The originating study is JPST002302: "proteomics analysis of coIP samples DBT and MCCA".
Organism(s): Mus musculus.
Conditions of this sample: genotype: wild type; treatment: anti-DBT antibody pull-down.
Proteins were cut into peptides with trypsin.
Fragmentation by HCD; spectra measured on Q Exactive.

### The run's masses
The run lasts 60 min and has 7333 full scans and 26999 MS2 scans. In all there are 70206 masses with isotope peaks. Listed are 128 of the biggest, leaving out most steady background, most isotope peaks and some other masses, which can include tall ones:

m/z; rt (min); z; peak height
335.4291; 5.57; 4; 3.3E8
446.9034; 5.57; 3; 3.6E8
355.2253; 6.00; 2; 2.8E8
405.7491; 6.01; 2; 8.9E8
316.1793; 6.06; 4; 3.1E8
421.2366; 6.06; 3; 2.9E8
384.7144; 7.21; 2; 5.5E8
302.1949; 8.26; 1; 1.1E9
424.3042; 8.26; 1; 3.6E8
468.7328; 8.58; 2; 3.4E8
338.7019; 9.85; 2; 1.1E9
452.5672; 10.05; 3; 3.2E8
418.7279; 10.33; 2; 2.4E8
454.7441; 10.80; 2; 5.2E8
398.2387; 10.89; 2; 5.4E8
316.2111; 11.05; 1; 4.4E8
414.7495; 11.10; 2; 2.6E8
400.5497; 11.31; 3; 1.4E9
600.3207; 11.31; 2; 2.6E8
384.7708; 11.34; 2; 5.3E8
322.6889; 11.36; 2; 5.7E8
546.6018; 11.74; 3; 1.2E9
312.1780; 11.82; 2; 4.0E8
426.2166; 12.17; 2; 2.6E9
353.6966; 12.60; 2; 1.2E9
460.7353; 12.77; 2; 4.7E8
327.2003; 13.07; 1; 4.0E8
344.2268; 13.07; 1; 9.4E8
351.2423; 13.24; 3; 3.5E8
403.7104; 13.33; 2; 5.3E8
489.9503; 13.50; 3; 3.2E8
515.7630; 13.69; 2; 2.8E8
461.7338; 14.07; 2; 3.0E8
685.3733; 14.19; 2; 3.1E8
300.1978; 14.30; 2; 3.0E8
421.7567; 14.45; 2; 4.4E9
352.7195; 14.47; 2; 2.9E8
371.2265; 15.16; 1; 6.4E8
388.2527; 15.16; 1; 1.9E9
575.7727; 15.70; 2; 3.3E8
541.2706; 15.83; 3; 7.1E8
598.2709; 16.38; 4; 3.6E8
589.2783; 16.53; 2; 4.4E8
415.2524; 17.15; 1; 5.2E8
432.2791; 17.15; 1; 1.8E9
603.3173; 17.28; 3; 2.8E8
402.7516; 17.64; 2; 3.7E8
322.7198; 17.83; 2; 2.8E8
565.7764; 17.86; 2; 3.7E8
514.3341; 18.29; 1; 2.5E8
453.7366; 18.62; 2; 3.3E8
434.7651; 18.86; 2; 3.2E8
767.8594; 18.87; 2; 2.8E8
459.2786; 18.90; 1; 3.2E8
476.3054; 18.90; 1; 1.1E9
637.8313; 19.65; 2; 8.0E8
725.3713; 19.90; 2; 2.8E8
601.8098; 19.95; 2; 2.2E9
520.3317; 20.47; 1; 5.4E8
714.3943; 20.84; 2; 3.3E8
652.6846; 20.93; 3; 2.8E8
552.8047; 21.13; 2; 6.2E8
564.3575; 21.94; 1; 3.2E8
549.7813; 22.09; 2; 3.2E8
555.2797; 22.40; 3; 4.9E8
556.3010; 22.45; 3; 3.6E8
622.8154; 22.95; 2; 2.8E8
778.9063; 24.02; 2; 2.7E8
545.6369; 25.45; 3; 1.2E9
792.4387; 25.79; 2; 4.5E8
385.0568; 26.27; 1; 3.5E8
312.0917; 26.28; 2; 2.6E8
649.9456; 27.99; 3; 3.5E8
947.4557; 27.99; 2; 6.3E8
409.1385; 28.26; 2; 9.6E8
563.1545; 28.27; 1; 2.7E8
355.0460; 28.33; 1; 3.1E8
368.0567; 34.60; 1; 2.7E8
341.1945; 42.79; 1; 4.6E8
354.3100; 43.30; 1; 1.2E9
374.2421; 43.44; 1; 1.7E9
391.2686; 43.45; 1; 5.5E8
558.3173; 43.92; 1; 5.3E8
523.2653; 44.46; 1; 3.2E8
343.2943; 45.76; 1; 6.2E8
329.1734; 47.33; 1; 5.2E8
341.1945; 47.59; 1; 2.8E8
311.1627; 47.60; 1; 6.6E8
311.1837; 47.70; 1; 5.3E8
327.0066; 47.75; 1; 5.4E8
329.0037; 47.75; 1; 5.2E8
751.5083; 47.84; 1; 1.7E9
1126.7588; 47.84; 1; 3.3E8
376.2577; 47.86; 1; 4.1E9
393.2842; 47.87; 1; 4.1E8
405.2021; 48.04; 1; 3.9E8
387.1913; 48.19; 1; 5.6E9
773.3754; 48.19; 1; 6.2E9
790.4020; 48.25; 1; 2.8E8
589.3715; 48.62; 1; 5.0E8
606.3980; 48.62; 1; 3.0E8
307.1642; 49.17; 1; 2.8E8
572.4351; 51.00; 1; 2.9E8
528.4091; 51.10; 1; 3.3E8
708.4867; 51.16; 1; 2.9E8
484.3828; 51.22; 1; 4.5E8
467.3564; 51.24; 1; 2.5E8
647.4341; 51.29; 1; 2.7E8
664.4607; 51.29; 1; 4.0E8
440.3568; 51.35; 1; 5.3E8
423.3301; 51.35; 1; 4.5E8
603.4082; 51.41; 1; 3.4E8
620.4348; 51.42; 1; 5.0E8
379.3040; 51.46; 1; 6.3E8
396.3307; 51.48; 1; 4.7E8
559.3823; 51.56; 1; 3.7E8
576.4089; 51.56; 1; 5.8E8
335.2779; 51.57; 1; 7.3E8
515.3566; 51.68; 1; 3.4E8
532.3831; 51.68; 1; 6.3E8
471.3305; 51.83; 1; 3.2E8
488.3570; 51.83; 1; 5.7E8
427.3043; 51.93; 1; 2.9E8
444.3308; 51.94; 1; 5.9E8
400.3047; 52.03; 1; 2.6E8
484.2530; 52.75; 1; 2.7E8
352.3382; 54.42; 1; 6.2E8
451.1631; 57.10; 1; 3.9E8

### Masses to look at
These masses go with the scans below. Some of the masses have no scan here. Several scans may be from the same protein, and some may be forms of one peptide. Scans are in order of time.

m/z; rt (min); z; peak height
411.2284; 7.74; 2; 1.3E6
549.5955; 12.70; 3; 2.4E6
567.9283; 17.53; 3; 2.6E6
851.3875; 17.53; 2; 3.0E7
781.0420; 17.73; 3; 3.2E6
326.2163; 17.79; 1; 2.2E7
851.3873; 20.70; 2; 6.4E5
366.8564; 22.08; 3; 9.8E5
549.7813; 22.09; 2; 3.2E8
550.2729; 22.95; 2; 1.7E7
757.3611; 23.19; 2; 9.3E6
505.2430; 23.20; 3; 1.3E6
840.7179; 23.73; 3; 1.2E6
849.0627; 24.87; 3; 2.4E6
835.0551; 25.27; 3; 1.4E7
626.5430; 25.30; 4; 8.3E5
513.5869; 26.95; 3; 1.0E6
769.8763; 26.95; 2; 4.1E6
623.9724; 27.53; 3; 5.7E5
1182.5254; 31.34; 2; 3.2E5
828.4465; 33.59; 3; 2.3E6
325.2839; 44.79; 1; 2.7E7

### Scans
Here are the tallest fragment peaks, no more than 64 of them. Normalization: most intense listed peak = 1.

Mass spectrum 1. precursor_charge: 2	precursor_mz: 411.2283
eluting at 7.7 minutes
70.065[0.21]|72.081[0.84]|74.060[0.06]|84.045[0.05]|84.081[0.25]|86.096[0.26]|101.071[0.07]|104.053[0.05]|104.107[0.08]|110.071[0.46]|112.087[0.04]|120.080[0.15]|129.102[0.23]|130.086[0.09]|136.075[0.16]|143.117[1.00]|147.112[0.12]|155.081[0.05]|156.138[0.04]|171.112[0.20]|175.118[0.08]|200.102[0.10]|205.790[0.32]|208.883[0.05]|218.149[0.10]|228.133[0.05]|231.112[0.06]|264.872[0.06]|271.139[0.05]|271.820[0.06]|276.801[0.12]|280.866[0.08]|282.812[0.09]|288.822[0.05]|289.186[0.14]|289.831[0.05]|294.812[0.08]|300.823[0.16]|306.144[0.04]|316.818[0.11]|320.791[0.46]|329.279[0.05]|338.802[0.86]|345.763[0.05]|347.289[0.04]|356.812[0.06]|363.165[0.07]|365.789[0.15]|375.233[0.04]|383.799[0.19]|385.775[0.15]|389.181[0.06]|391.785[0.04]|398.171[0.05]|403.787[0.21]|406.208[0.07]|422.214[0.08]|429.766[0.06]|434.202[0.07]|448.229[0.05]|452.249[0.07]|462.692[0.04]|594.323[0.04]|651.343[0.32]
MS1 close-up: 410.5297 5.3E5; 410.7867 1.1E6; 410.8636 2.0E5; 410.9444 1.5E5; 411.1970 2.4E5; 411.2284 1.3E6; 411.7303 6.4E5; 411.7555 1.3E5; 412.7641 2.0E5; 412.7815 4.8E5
Sequence: AVGAAYAAK
Confidence: strong
Peak annotations: 147.112: y1, 218.149: y2, 289.186: y3, 452.249: y4, 594.323: y6, 651.343: y7, 171.112: b2, 228.133: b3, 129.102: y1-18, 130.086: y1-17, 143.117: a2, 200.102: internal GAA, 306.144: internal AAY, 363.165: internal GAAY, 72.081: Imm-V, 84.081: Imm-K-17, 136.075: Imm-Y

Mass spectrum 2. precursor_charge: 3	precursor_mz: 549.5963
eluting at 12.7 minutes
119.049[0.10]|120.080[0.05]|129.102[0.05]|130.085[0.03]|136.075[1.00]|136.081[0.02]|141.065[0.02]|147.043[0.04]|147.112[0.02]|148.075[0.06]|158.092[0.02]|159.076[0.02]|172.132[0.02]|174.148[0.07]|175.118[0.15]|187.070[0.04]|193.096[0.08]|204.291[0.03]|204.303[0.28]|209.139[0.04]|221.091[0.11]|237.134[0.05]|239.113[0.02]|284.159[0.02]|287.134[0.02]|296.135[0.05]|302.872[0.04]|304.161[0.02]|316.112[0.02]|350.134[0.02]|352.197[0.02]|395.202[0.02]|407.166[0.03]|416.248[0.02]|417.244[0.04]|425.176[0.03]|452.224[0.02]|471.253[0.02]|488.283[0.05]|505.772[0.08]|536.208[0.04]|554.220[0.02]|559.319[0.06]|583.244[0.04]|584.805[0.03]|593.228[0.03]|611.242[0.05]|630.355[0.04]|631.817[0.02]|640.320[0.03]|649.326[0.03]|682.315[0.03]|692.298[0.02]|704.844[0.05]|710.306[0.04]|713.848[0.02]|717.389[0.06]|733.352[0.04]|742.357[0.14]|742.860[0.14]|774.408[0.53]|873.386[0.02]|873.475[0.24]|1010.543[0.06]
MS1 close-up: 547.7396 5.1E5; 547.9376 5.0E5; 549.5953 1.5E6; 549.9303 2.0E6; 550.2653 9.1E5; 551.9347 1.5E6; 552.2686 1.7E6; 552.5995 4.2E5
Sequence: YGEEGTHVGSAAALER
Confidence: very strong
Peak annotations: 175.118: y1, 304.161: y2, 417.244: y3, 488.283: y4, 559.319: y5, 630.355: y6, 717.389: y7, 774.408: y8, 873.475: y9, 1010.543: y10, 505.772: y10(2+), 584.805: y12(2+), 649.326: y13(2+), 713.848: y14(2+), 742.357: y15(2+), 221.091: b2, 350.134: b3, 158.092: y1-17, 287.134: y2-17, 471.253: y4-17, 640.320: y13-18(2+), 704.844: y14-18(2+), 733.352: y15-18(2+), 193.096: a2, 141.065: internal GT-18, 159.076: internal GT, 187.070: internal GE, 209.139: internal HV-28, 237.134: internal HV, 239.113: internal TH, 296.135: internal GTH, 316.112: internal GEE, 395.202: internal GTHV, 425.176: internal EGTH, 136.075: Imm-Y, 742.860: y15(2+) M+1

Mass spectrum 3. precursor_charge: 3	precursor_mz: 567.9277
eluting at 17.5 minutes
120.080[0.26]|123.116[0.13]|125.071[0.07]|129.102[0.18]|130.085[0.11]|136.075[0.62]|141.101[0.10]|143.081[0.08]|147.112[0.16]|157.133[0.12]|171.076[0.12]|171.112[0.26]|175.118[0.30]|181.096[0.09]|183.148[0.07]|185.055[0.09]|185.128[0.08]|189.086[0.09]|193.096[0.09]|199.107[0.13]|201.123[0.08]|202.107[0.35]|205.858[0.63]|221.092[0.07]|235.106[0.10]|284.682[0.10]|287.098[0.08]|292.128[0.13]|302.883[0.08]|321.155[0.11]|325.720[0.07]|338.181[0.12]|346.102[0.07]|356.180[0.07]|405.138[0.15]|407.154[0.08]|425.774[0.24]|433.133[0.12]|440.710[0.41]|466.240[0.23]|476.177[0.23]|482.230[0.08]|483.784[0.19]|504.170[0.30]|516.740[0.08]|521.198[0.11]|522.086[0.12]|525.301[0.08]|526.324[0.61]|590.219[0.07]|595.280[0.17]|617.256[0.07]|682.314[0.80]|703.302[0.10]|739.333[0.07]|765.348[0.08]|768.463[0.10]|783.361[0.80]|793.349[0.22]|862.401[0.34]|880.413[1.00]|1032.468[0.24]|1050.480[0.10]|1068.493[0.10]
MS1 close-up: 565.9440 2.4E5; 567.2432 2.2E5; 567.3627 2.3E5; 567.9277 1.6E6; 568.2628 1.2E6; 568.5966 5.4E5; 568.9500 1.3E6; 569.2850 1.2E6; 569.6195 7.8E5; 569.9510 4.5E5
Sequence: NN[Deamidated]GYAISTPTSEQYR
Confidence: very strong
Peak annotations: 175.118: y1, 338.181: y2, 466.240: y3, 595.280: y4, 682.314: y5, 783.361: y6, 880.413: y7, 440.710: y7(2+), 1068.493: y9, 287.098: b3, 521.198: b5, 321.155: y2-17, 765.348: y6-18, 862.401: y7-18, 482.230: y8-18(2+), 1050.480: y9-18, 433.133: b4-17, 504.170: b5-17, 617.256: b6-17, 703.302: b7-18, 157.133: internal AI-28, 171.076: internal ST-18, 171.112: internal TP-28, 181.096: internal TP-18, 185.128: internal AI, 189.086: internal ST, 193.096: internal GY-28, 199.107: internal TP, 201.123: internal IS, 221.092: internal GY, 235.106: internal YA, 292.128: internal QY, 407.154: internal N[Deamidated]GYA, 136.075: Imm-Y

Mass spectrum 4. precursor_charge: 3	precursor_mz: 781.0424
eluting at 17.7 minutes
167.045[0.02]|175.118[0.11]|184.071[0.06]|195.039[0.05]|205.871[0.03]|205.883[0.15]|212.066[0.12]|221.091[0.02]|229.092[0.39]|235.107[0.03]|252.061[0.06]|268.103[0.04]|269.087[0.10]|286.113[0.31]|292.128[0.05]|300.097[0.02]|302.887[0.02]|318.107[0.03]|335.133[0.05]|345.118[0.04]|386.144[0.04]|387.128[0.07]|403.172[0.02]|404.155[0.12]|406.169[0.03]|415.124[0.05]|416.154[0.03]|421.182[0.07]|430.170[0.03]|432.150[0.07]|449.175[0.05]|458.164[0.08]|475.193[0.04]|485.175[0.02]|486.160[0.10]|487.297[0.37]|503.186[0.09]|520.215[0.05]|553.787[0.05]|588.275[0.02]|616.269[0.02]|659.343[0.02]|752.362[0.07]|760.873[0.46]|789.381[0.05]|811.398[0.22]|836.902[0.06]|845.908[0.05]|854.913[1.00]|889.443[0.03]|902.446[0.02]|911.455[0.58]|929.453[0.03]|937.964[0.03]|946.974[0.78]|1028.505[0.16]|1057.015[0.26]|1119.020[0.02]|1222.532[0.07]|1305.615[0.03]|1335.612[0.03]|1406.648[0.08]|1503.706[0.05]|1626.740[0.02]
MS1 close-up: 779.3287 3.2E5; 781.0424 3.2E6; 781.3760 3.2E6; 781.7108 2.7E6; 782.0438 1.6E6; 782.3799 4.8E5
Sequence: NNGYAISTPTSEQYRGDGIAAR
Confidence: very strong
Peak annotations: 175.118: y1, 487.297: y5, 659.343: y7, 553.787: y10(2+), 760.873: y14(2+), 811.398: y15(2+), 854.913: y16(2+), 911.455: y17(2+), 946.974: y18(2+), 1028.505: y19(2+), 1057.015: y20(2+), 229.092: b2, 286.113: b3, 449.175: b4, 520.215: b5, 1305.615: y12-17, 1503.706: y14-17, 752.362: y14-17(2+), 845.908: y16-18(2+), 902.446: y17-18(2+), 937.964: y18-18(2+), 212.066: b2-17, 268.103: b3-18, 269.087: b3-17, 432.150: b4-17, 503.186: b5-17, 616.269: b6-17, 421.182: a4, 221.091: internal GY, 235.107: internal YA, 292.128: internal QY, 335.133: internal NGY, 406.169: internal NGYA

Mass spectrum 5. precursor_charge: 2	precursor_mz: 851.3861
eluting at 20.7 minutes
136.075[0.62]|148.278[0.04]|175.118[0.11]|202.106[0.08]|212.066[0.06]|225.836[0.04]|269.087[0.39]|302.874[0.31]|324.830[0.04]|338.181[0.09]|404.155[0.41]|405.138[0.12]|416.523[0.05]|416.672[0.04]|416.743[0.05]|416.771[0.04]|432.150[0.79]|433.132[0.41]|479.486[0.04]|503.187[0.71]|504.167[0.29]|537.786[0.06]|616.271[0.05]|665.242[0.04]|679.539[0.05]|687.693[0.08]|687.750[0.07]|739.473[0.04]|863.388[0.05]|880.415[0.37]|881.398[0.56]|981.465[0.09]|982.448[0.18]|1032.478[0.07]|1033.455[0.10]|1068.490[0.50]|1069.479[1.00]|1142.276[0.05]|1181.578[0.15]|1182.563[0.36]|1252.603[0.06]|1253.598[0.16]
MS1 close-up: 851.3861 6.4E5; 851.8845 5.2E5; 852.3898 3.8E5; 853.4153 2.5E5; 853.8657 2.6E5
Sequence: NNGYAISTPTSEQ[Deamidated]YR
Confidence: moderate
Alternative assignments: NN[Deamidated]GYAISTPTSEQYR, very weak
The site of the modification is ambiguous.
Peak annotations for the first candidate: 175.118: y1, 338.181: y2, 881.398: y7, 982.448: y8, 1069.479: y9, 1182.563: y10, 1253.598: y11, 863.388: y7-18, 212.066: b2-17, 269.087: b3-17, 432.150: b4-17, 503.187: b5-17, 616.271: b6-17, 136.075: Imm-Y

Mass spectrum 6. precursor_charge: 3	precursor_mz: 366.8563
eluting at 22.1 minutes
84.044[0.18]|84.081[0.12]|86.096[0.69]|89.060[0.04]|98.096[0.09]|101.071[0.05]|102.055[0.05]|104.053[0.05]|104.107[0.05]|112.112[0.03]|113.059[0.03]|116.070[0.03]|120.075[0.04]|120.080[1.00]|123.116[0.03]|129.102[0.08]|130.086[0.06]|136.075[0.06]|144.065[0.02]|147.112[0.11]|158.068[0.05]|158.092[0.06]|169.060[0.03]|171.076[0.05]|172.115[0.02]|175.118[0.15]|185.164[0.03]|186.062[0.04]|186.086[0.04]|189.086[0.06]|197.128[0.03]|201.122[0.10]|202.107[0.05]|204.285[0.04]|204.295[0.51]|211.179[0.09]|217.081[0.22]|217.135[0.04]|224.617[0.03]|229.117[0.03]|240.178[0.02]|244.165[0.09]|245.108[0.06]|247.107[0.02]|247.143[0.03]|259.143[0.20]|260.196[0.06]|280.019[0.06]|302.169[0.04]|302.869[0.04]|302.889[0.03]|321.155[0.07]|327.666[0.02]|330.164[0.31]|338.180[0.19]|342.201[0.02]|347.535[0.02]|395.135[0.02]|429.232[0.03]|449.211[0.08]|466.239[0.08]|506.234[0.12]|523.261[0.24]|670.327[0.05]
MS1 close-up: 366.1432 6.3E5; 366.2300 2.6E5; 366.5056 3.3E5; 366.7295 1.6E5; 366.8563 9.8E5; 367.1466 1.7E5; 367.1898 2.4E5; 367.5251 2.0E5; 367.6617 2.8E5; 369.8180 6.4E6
Sequence: TDLVFGQYR
Confidence: very strong
Peak annotations: 175.118: y1, 338.180: y2, 466.239: y3, 523.261: y4, 670.327: y5, 217.081: b2, 330.164: b3, 429.232: b4, 158.092: y1-17, 321.155: y2-17, 449.211: y3-17, 506.234: y4-17, 189.086: a2, 302.169: a3, 186.086: internal GQ, 201.122: internal DL-28, 229.117: internal DL, 247.143: internal VF, 84.044: Imm-Q-17, 86.096: Imm-L/I, 101.071: Imm-Q, 120.080: Imm-F, 136.075: Imm-Y

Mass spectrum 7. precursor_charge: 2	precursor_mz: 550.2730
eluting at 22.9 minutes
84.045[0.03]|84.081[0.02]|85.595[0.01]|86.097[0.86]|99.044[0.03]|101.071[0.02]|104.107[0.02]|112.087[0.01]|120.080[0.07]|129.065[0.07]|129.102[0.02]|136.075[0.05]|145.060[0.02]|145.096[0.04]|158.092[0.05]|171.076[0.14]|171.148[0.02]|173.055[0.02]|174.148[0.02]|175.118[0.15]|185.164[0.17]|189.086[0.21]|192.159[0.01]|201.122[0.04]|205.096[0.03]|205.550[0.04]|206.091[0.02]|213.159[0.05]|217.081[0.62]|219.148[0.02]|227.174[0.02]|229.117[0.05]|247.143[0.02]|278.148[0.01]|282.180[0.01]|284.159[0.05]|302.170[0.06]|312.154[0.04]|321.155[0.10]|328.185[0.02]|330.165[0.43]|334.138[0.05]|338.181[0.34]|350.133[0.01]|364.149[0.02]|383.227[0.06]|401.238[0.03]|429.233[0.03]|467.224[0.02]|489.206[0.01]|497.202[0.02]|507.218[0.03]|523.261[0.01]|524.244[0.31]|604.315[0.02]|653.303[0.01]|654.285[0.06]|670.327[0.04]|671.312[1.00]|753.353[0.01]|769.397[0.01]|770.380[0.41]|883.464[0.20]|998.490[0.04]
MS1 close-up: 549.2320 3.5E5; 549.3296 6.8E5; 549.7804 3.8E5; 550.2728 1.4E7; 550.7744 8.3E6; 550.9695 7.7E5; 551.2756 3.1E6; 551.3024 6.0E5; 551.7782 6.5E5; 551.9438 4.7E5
Against scan 6, the neutral mass is about 0.98 Da heavier. Shared peaks include scan 6's b2, b3, b4, y1 and y2. Moved by the same mass: that scan's y3 to 467.224, y4 to 524.244, y5 to 671.312.
Sequence: TDLVFGQ[Deamidated]YR
Confidence: very strong
Peak annotations: 175.118: y1, 338.181: y2, 467.224: y3, 524.244: y4, 671.312: y5, 770.380: y6, 883.464: y7, 998.490: y8, 217.081: b2, 330.165: b3, 429.233: b4, 158.092: y1-17, 321.155: y2-17, 507.218: y4-17, 654.285: y5-17, 753.353: y6-17, 312.154: b3-18, 189.086: a2, 302.170: a3, 401.238: a4, 185.164: internal LV-28, 201.122: internal DL-28, 205.096: internal FG, 213.159: internal LV, 219.148: internal VF-28, 229.117: internal DL, 247.143: internal VF, 328.185: internal DLV, 334.138: internal FGQ[Deamidated], 350.133: internal GQ[Deamidated]Y, 497.202: internal FGQ[Deamidated]Y, 86.097: Imm-L/I, 112.087: Imm-R-17, 120.080: Imm-F, 136.075: Imm-Y

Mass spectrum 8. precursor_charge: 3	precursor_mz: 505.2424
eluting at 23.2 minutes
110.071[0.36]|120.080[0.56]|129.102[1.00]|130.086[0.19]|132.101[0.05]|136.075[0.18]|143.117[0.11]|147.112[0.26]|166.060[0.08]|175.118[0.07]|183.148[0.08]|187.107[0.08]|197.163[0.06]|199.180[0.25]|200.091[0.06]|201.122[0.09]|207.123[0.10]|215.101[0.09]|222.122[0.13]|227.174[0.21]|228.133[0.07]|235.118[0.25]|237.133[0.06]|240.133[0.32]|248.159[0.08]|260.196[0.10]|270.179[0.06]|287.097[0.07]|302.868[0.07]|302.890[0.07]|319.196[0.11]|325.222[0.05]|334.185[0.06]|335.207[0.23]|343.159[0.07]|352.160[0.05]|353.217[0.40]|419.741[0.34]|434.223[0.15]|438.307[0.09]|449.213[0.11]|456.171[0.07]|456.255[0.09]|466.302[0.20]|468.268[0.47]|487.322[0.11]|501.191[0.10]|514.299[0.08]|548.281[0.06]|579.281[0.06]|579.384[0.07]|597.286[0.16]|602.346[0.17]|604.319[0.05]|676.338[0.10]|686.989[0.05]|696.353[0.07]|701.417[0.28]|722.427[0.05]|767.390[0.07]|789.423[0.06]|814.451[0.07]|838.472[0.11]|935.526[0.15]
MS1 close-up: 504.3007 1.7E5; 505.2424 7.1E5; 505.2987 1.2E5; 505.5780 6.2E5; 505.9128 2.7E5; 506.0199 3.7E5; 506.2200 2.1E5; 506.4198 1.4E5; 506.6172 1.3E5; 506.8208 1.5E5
Sequence: VDGNDVFAVYN[Deamidated]ATK
Confidence: very strong
Peak annotations: 147.112: y1, 248.159: y2, 319.196: y3, 434.223: y4, 597.286: y5, 696.353: y6, 767.390: y7, 215.101: b2, 501.191: b5, 129.102: y1-18, 130.086: y1-17, 187.107: a2, 287.097: internal DGN, 120.080: Imm-F, 136.075: Imm-Y

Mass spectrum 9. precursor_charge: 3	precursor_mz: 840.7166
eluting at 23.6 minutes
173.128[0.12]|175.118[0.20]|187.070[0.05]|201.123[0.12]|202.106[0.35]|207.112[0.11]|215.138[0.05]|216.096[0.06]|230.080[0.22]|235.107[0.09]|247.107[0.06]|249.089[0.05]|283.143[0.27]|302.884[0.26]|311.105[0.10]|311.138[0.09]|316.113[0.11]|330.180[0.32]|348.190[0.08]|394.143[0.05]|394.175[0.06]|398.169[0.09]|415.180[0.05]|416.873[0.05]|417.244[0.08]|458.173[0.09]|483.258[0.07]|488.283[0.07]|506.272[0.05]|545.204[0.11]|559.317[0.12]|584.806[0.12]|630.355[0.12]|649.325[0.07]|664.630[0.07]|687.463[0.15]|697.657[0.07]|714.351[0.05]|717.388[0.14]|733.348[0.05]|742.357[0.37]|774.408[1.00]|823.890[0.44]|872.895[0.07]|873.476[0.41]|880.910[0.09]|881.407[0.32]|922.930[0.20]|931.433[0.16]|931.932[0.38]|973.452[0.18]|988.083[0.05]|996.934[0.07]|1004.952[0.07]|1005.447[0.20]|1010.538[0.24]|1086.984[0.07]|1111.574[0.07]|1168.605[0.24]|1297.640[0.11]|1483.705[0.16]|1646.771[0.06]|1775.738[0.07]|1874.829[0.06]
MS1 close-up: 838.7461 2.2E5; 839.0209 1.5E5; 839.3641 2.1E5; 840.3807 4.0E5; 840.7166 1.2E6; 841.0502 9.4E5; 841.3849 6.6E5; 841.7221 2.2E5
Relative to scan 2, the neutral mass is about 873.36 Da heavier. The peaks in common include that scan's y6, y7, y8, y9, y10, y12(2+), y13(2+) and y15(2+).
Sequence: ISFYM[Oxidation]TN[Deamidated]YGEEGTHVGSAAALER
Confidence: moderate
Alternative assignments: ISFYM[Oxidation]TNYGEEGTHVGSAAALER at M+1, very weak
Either deamidation, or the instrument picked a heavier isotope.
Peak annotations for the first candidate: 175.118: y1, 417.244: y3, 488.283: y4, 559.317: y5, 630.355: y6, 717.388: y7, 774.408: y8, 873.476: y9, 1010.538: y10, 1111.574: y11, 1168.605: y12, 584.806: y12(2+), 1297.640: y13, 649.325: y13(2+), 1483.705: y15, 742.357: y15(2+), 1646.771: y16, 823.890: y16(2+), 881.407: y17(2+), 931.932: y18(2+), 1005.447: y19(2+), 1086.984: y20(2+), 201.123: b2, 348.190: b3, 733.348: y15-18(2+), 872.895: y17-17(2+), 922.930: y18-18(2+), 996.934: y19-17(2+), 330.180: b3-18, 173.128: a2, 187.070: internal GE, 207.112: internal SF-28, 216.096: internal GSA, 235.107: internal SF, 249.089: internal M[Oxidation]T, 283.143: internal FY-28, 311.105: internal YM[Oxidation], 311.138: internal FY, 316.113: internal GEE, 398.169: internal SFY, 458.173: internal FYM[Oxidation], 545.204: internal SFYM[Oxidation]

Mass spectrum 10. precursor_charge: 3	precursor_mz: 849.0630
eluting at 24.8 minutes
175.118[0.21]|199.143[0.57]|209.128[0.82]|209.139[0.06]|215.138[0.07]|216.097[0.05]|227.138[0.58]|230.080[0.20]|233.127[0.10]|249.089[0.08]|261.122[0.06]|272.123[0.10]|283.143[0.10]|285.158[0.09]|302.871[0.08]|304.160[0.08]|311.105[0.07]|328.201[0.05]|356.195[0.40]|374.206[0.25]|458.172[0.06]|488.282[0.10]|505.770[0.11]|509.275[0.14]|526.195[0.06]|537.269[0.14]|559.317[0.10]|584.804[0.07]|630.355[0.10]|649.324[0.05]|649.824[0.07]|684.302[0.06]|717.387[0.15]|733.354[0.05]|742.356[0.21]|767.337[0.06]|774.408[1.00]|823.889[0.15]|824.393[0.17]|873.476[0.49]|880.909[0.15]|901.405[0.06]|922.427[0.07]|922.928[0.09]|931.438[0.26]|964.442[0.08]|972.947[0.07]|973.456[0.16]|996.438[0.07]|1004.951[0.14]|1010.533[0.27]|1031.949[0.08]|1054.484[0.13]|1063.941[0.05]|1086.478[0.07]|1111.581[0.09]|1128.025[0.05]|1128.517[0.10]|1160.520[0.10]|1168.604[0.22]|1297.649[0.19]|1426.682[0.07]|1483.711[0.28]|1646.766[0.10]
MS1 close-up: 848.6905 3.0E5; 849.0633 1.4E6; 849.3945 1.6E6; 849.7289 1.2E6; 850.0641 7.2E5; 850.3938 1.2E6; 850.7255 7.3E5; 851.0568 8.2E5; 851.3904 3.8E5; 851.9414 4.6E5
Against scan 2, this peptide measures about 898.40 Da heavier. Shared peaks include that scan's y7, y8, y9, y10, y10(2+), y12(2+), y13(2+) and y15(2+).
Sequence: [Delta:H(2)C(2)]-ISFYM[Oxidation]TNYGEEGTHVGSAAALER
Confidence: strong
Peak annotations: 175.118: y1, 304.160: y2, 209.128: y3(2+), 488.282: y4, 559.317: y5, 630.355: y6, 717.387: y7, 774.408: y8, 873.476: y9, 1010.533: y10, 505.770: y10(2+), 1111.581: y11, 1168.604: y12, 584.804: y12(2+), 1297.649: y13, 649.324: y13(2+), 1426.682: y14, 1483.711: y15, 742.356: y15(2+), 1646.766: y16, 823.889: y16(2+), 880.909: y17(2+), 931.438: y18(2+), 1004.951: y19(2+), 1086.478: y20(2+), 227.138: b2, 374.206: b3, 537.269: b4, 684.302: b5, 733.354: y15-18(2+), 922.427: y18-18(2+), 922.928: y18-17(2+), 972.947: y19-64(2+), 996.438: y19-17(2+), 1054.484: y20-64(2+), 356.195: b3-18, 767.337: b6-18, 199.143: a2, 509.275: a4, 216.097: internal TN, 249.089: internal M[Oxidation]T, 311.105: internal YM[Oxidation], 458.172: internal FYM[Oxidation], 526.195: internal YM[Oxidation]TN, 649.824: y13(2+) M+1, 824.393: y16(2+) M+1, 973.456: y19-64(2+) M+1

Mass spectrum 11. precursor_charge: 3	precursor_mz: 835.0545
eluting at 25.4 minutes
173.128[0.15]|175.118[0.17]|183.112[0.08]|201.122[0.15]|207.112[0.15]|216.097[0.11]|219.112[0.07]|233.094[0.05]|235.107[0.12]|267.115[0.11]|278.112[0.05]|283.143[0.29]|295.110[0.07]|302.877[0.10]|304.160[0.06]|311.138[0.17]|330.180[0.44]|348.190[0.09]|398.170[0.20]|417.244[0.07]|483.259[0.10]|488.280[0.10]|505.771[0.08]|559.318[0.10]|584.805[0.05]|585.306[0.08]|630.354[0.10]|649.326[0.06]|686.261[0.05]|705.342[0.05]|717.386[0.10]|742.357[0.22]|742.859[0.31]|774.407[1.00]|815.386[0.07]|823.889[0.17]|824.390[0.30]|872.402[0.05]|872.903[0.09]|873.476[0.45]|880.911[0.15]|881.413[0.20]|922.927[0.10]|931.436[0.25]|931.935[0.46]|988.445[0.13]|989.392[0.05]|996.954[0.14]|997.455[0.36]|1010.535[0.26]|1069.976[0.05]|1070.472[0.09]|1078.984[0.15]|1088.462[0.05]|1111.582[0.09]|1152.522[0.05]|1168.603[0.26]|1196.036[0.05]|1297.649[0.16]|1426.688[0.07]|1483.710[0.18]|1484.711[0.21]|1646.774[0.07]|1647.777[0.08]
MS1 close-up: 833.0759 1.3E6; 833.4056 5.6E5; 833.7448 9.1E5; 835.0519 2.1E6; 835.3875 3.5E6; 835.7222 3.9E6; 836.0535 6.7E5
Compared with scan 2, the neutral mass is about 856.37 Da heavier. The peaks in common include that scan's y7, y8, y9, y10, y10(2+), y12(2+), y13(2+) and y15(2+).
Sequence: ISFYMTNYGEEGTHVGSAAALER
Confidence: very strong
Peak annotations: 175.118: y1, 304.160: y2, 417.244: y3, 488.280: y4, 559.318: y5, 630.354: y6, 717.386: y7, 774.407: y8, 873.476: y9, 1010.535: y10, 505.771: y10(2+), 1111.582: y11, 1168.603: y12, 584.805: y12(2+), 1297.649: y13, 649.326: y13(2+), 1426.688: y14, 1483.710: y15, 742.357: y15(2+), 1646.774: y16, 823.889: y16(2+), 880.911: y17(2+), 931.436: y18(2+), 996.954: y19(2+), 201.122: b2, 348.190: b3, 872.402: y17-17(2+), 922.927: y18-17(2+), 988.445: y19-17(2+), 1069.976: y20-17(2+), 183.112: b2-18, 330.180: b3-18, 173.128: a2, 207.112: internal SF-28, 216.097: internal TN, 233.094: internal MT, 235.107: internal SF, 267.115: internal YM-28, 278.112: internal NY, 283.143: internal FY-28, 295.110: internal YM, 311.138: internal FY, 398.170: internal SFY, 742.859: y15(2+) M+1, 824.390: y16(2+) M+1, 872.903: y17-17(2+) M+1, 881.413: y17(2+) M+1, 931.935: y18(2+) M+1, 1070.472: y20-17(2+) M+1, 1484.711: y15 M+1, 1647.777: y16 M+1

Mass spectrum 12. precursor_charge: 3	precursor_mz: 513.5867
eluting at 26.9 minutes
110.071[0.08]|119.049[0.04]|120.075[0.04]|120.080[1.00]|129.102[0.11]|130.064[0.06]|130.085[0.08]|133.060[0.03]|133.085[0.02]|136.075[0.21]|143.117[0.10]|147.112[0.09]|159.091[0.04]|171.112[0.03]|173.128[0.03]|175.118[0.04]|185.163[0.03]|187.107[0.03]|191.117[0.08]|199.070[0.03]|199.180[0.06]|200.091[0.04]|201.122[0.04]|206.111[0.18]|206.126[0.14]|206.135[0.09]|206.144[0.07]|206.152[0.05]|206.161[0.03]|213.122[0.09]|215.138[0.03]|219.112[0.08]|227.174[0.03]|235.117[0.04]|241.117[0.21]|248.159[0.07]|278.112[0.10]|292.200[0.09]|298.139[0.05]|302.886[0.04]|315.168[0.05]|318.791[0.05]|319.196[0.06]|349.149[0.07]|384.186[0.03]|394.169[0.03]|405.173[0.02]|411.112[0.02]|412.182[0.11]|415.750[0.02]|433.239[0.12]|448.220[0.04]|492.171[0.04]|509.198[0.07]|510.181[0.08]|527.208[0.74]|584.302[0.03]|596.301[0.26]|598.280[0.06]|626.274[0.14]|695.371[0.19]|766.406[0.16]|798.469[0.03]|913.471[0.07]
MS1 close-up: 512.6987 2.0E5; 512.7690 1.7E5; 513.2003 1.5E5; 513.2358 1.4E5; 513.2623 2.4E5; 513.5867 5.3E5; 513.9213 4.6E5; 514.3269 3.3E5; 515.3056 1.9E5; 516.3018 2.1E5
Against scan 8, the neutral mass is about 25.03 Da heavier. Recurring here: scan 8's y1, y2 and y3.
Sequence: [Delta:H(2)C(2)]-VDGNDVFAVYNATK
Confidence: strong
Peak annotations: 147.112: y1, 248.159: y2, 319.196: y3, 433.239: y4, 596.301: y5, 695.371: y6, 766.406: y7, 913.471: y8, 241.117: b2, 298.139: b3, 412.182: b4, 527.208: b5, 626.274: b6, 129.102: y1-18, 130.085: y1-17, 394.169: b4-18, 509.198: b5-18, 510.181: b5-17, 213.122: a2, 384.186: a4, 598.280: a6, 143.117: internal AV-28, 171.112: internal AV, 191.117: internal FA-28, 219.112: internal FA, 278.112: internal YN, 349.149: internal YNA, 448.220: internal AVYN, 120.080: Imm-F, 136.075: Imm-Y

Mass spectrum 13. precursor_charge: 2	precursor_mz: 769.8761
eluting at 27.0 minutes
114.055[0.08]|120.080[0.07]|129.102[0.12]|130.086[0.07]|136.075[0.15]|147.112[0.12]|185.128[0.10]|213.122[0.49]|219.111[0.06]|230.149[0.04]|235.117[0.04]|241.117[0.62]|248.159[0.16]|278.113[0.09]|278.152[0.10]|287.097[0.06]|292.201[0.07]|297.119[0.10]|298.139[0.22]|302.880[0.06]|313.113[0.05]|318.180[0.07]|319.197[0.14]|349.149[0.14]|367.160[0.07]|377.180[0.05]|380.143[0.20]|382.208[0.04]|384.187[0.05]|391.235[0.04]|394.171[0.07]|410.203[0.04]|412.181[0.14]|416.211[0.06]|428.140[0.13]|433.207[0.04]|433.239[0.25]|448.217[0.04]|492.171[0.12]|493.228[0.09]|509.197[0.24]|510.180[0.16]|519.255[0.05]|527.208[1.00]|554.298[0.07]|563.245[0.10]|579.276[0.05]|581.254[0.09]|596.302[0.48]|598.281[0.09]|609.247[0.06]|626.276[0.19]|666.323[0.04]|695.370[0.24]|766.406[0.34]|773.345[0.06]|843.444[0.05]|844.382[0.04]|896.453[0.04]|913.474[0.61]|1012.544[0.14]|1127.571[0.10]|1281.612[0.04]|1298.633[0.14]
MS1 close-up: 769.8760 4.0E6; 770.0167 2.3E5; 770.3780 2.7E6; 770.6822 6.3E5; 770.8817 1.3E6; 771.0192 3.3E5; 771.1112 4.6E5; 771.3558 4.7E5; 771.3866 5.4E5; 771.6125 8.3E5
Same neutral mass as scan 12, at another charge and at about the same time. Shared peaks include that scan's y1, y2, y3, y4, y5, y6, y7 and y8.
Sequence: [Delta:H(2)C(2)]-VDGNDVFAVYNATK
Confidence: moderate
Peak annotations: 147.112: y1, 248.159: y2, 319.197: y3, 433.239: y4, 596.302: y5, 695.370: y6, 766.406: y7, 913.474: y8, 1012.544: y9, 1127.571: y10, 1298.633: y12, 241.117: b2, 298.139: b3, 412.181: b4, 527.208: b5, 626.276: b6, 773.345: b7, 844.382: b8, 129.102: y1-18, 130.086: y1-17, 230.149: y2-18, 416.211: y4-17, 579.276: y5-17, 896.453: y8-17, 1281.612: y12-17, 394.171: b4-18, 509.197: b5-18, 510.180: b5-17, 609.247: b6-17, 213.122: a2, 384.187: a4, 598.281: a6, 219.111: internal FA, 278.113: internal YN, 287.097: internal DGN, 318.180: internal VFA, 349.149: internal YNA, 377.180: internal VYN, 433.207: internal DVFA, 448.217: internal AVYN, 120.080: Imm-F, 136.075: Imm-Y

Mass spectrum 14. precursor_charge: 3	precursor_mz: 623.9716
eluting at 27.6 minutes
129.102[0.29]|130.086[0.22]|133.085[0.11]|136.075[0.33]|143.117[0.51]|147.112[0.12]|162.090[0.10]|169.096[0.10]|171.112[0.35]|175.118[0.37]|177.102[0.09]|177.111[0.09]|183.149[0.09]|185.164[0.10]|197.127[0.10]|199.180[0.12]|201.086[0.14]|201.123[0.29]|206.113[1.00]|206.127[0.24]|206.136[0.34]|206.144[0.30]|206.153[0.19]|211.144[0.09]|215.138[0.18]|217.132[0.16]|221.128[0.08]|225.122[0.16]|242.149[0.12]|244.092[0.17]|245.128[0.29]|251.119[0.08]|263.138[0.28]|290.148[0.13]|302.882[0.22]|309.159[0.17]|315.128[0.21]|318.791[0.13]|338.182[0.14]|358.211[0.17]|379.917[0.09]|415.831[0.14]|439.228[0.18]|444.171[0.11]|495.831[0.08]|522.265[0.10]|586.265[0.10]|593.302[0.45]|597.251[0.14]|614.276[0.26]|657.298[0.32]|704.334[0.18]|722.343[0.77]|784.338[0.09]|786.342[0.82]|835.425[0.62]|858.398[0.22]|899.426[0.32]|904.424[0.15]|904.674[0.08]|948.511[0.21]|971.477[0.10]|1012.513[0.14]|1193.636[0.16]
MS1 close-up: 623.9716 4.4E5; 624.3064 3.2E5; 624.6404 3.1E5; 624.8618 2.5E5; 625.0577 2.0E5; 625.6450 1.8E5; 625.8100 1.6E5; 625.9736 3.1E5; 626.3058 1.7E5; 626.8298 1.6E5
Sequence: AVAENQ[Deamidated]PFLIEAM[Oxidation]TYR
Confidence: weak
Alternative assignments: AVAEN[Deamidated]QPFLIEAM[Oxidation]TYR, weak
The site of the modification is ambiguous.
Peak annotations for the first candidate: 175.118: y1, 338.182: y2, 439.228: y3, 586.265: y4, 657.298: y5, 786.342: y6, 899.426: y7, 1012.513: y8, 171.112: b2, 242.149: b3, 614.276: b6, 858.398: b8, 971.477: b9, 522.265: y4-64, 593.302: y5-64, 722.343: y6-64, 835.425: y7-64, 948.511: y8-64, 597.251: b6-17, 143.117: a2, 315.128: internal AEN, 358.211: internal PFL, 444.171: internal AENQ[Deamidated], 136.075: Imm-Y

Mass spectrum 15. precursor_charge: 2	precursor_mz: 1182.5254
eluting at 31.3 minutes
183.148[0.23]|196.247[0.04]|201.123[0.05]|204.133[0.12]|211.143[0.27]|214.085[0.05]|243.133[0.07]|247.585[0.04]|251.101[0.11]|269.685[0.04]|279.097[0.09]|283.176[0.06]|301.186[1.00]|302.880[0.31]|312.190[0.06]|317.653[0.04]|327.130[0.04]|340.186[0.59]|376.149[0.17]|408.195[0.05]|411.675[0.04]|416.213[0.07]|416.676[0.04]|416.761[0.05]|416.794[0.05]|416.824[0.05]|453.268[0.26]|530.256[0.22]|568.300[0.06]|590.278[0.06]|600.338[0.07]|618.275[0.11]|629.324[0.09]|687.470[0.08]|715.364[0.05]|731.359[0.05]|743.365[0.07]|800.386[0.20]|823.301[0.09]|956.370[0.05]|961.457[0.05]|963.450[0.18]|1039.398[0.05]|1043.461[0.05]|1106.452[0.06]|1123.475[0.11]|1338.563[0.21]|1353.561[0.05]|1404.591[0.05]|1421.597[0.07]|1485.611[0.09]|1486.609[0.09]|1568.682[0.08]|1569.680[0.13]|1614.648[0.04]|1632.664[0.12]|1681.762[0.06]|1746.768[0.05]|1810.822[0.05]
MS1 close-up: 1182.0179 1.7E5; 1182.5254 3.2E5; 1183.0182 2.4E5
Sequence: DYPLELFM[Oxidation]SQC[Carbamidomethyl]YGNVNDPGK at M+1
Confidence: strong
Peak annotations: 204.133: y2, 301.186: y3, 416.213: y4, 530.256: y5, 629.324: y6, 743.365: y7, 800.386: y8, 963.450: y9, 1123.475: y10, 1338.563: y12, 1485.611: y13, 1632.664: y14, 279.097: b2, 376.149: b3, 618.275: b5, 731.359: b6, 283.176: y3-18, 1106.452: y10-17, 1568.682: y14-64, 1681.762: y15-64, 961.457: b8-64, 251.101: a2, 590.278: a5, 183.148: internal PL-28, 211.143: internal PL, 243.133: internal LE, 327.130: internal NDP, 340.186: internal PLE, 408.195: internal LFM[Oxidation], 453.268: internal PLEL, 600.338: internal PLELF, 1486.609: y13 M+1, 1569.680: y14-64 M+1

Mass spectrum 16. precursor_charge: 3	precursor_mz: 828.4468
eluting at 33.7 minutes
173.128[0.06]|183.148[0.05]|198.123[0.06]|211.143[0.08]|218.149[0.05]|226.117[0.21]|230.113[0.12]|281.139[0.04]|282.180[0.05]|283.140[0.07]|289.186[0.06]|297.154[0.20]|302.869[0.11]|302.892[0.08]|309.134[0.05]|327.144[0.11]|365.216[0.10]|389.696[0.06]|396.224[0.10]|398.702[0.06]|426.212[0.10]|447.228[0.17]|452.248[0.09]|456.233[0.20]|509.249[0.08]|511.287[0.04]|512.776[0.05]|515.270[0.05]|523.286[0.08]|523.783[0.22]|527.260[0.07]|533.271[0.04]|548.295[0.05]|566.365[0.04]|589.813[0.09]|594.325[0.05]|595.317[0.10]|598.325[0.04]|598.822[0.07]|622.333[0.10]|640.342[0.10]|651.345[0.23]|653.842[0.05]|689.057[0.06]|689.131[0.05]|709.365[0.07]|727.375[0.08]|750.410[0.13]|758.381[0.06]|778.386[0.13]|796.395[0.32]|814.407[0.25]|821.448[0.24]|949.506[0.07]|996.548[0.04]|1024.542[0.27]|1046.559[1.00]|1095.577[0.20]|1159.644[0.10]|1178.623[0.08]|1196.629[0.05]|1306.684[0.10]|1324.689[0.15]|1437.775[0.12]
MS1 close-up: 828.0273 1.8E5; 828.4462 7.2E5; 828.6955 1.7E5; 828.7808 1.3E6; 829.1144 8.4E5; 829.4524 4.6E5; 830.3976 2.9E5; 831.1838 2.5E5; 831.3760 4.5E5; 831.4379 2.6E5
Compared with scan 1, this peptide measures about 1661.88 Da heavier. Recurring here: that scan's y2, y3, y4, y6 and y7.
Sequence: [Acetyl]-HFVTISSPLATQIPQAVGAAYAAK
Confidence: moderate
Peak annotations: 218.149: y2, 289.186: y3, 452.248: y4, 523.286: y5, 594.325: y6, 651.345: y7, 750.410: y8, 821.448: y9, 949.506: y10, 1046.559: y11, 523.783: y11(2+), 1159.644: y12, 327.144: b2, 426.212: b3, 527.260: b4, 640.342: b5, 727.375: b6, 814.407: b7, 456.233: b8(2+), 1024.542: b9, 512.776: b9(2+), 1095.577: b10, 548.295: b10(2+), 1196.629: b11, 598.822: b11(2+), 1324.689: b12, 1437.775: b13, 515.270: y11-17(2+), 309.134: b2-18, 509.249: b4-18, 622.333: b5-18, 709.365: b6-18, 796.395: b7-18, 398.702: b7-18(2+), 447.228: b8-18(2+), 1178.623: b11-18, 589.813: b11-18(2+), 1306.684: b12-18, 653.842: b12-18(2+), 996.548: a9, 183.148: internal PL-28, 198.123: internal PQ-28, 211.143: internal PL, 226.117: internal PQ, 230.113: internal TQ, 282.180: internal PLA, 297.154: internal PQA, 396.224: internal PQAV, 511.287: internal PLATQ

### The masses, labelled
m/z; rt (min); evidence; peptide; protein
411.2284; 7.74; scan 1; AVGAAYAAK; Bckdha
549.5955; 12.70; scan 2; YGEEGTHVGSAAALER; Bckdha
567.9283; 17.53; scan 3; NN[Deamidated]GYAISTPTSEQYR; Bckdha
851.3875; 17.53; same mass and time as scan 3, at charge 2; NN[Deamidated]GYAISTPTSEQYR; Bckdha
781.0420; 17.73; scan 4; NNGYAISTPTSEQYRGDGIAAR; Bckdha
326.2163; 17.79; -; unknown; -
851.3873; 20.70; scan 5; NNGYAISTPTSEQ[Deamidated]YR (site uncertain); Bckdha
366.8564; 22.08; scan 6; TDLVFGQYR; Bckdha
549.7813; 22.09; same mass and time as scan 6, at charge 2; TDLVFGQYR; Bckdha
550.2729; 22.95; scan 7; TDLVFGQ[Deamidated]YR; Bckdha
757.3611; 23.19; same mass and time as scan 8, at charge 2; VDGNDVFAVYN[Deamidated]ATK; Bckdha
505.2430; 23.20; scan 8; VDGNDVFAVYN[Deamidated]ATK; Bckdha
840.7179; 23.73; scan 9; ISFYM[Oxidation]TN[Deamidated]YGEEGTHVGSAAALER (uncertain); Bckdha
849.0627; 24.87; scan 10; [Delta:H(2)C(2)]-ISFYM[Oxidation]TNYGEEGTHVGSAAALER; Bckdha
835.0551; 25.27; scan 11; ISFYMTNYGEEGTHVGSAAALER; Bckdha
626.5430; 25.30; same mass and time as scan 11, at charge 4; ISFYMTNYGEEGTHVGSAAALER; Bckdha
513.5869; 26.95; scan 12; [Delta:H(2)C(2)]-VDGNDVFAVYNATK; Bckdha
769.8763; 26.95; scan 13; [Delta:H(2)C(2)]-VDGNDVFAVYNATK (uncertain); Bckdha, if the peptide is right
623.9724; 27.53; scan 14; AVAENQ[Deamidated]PFLIEAM[Oxidation]TYR (site uncertain); Bckdha
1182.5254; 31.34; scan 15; DYPLELFM[Oxidation]SQC[Carbamidomethyl]YGNVNDPGK at M+1; Bckdha
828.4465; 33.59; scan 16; [Acetyl]-HFVTISSPLATQIPQAVGAAYAAK (uncertain); Bckdha, if the peptide is right
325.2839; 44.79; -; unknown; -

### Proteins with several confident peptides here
- Scans 1, 2, 3, 4, 5, 6, 7, 8, 9, 10, 11, 12, 14 and 15: 9 peptides of 2-oxoisovalerate dehydrogenase subunit alpha, mitochondrial (Bckdha, P50136). These scans cover residues 125-156, 165-184, 213-221, 263-284, 295-308 and 314-329 of its 442 residues. Scans 13 and 16 may belong here too.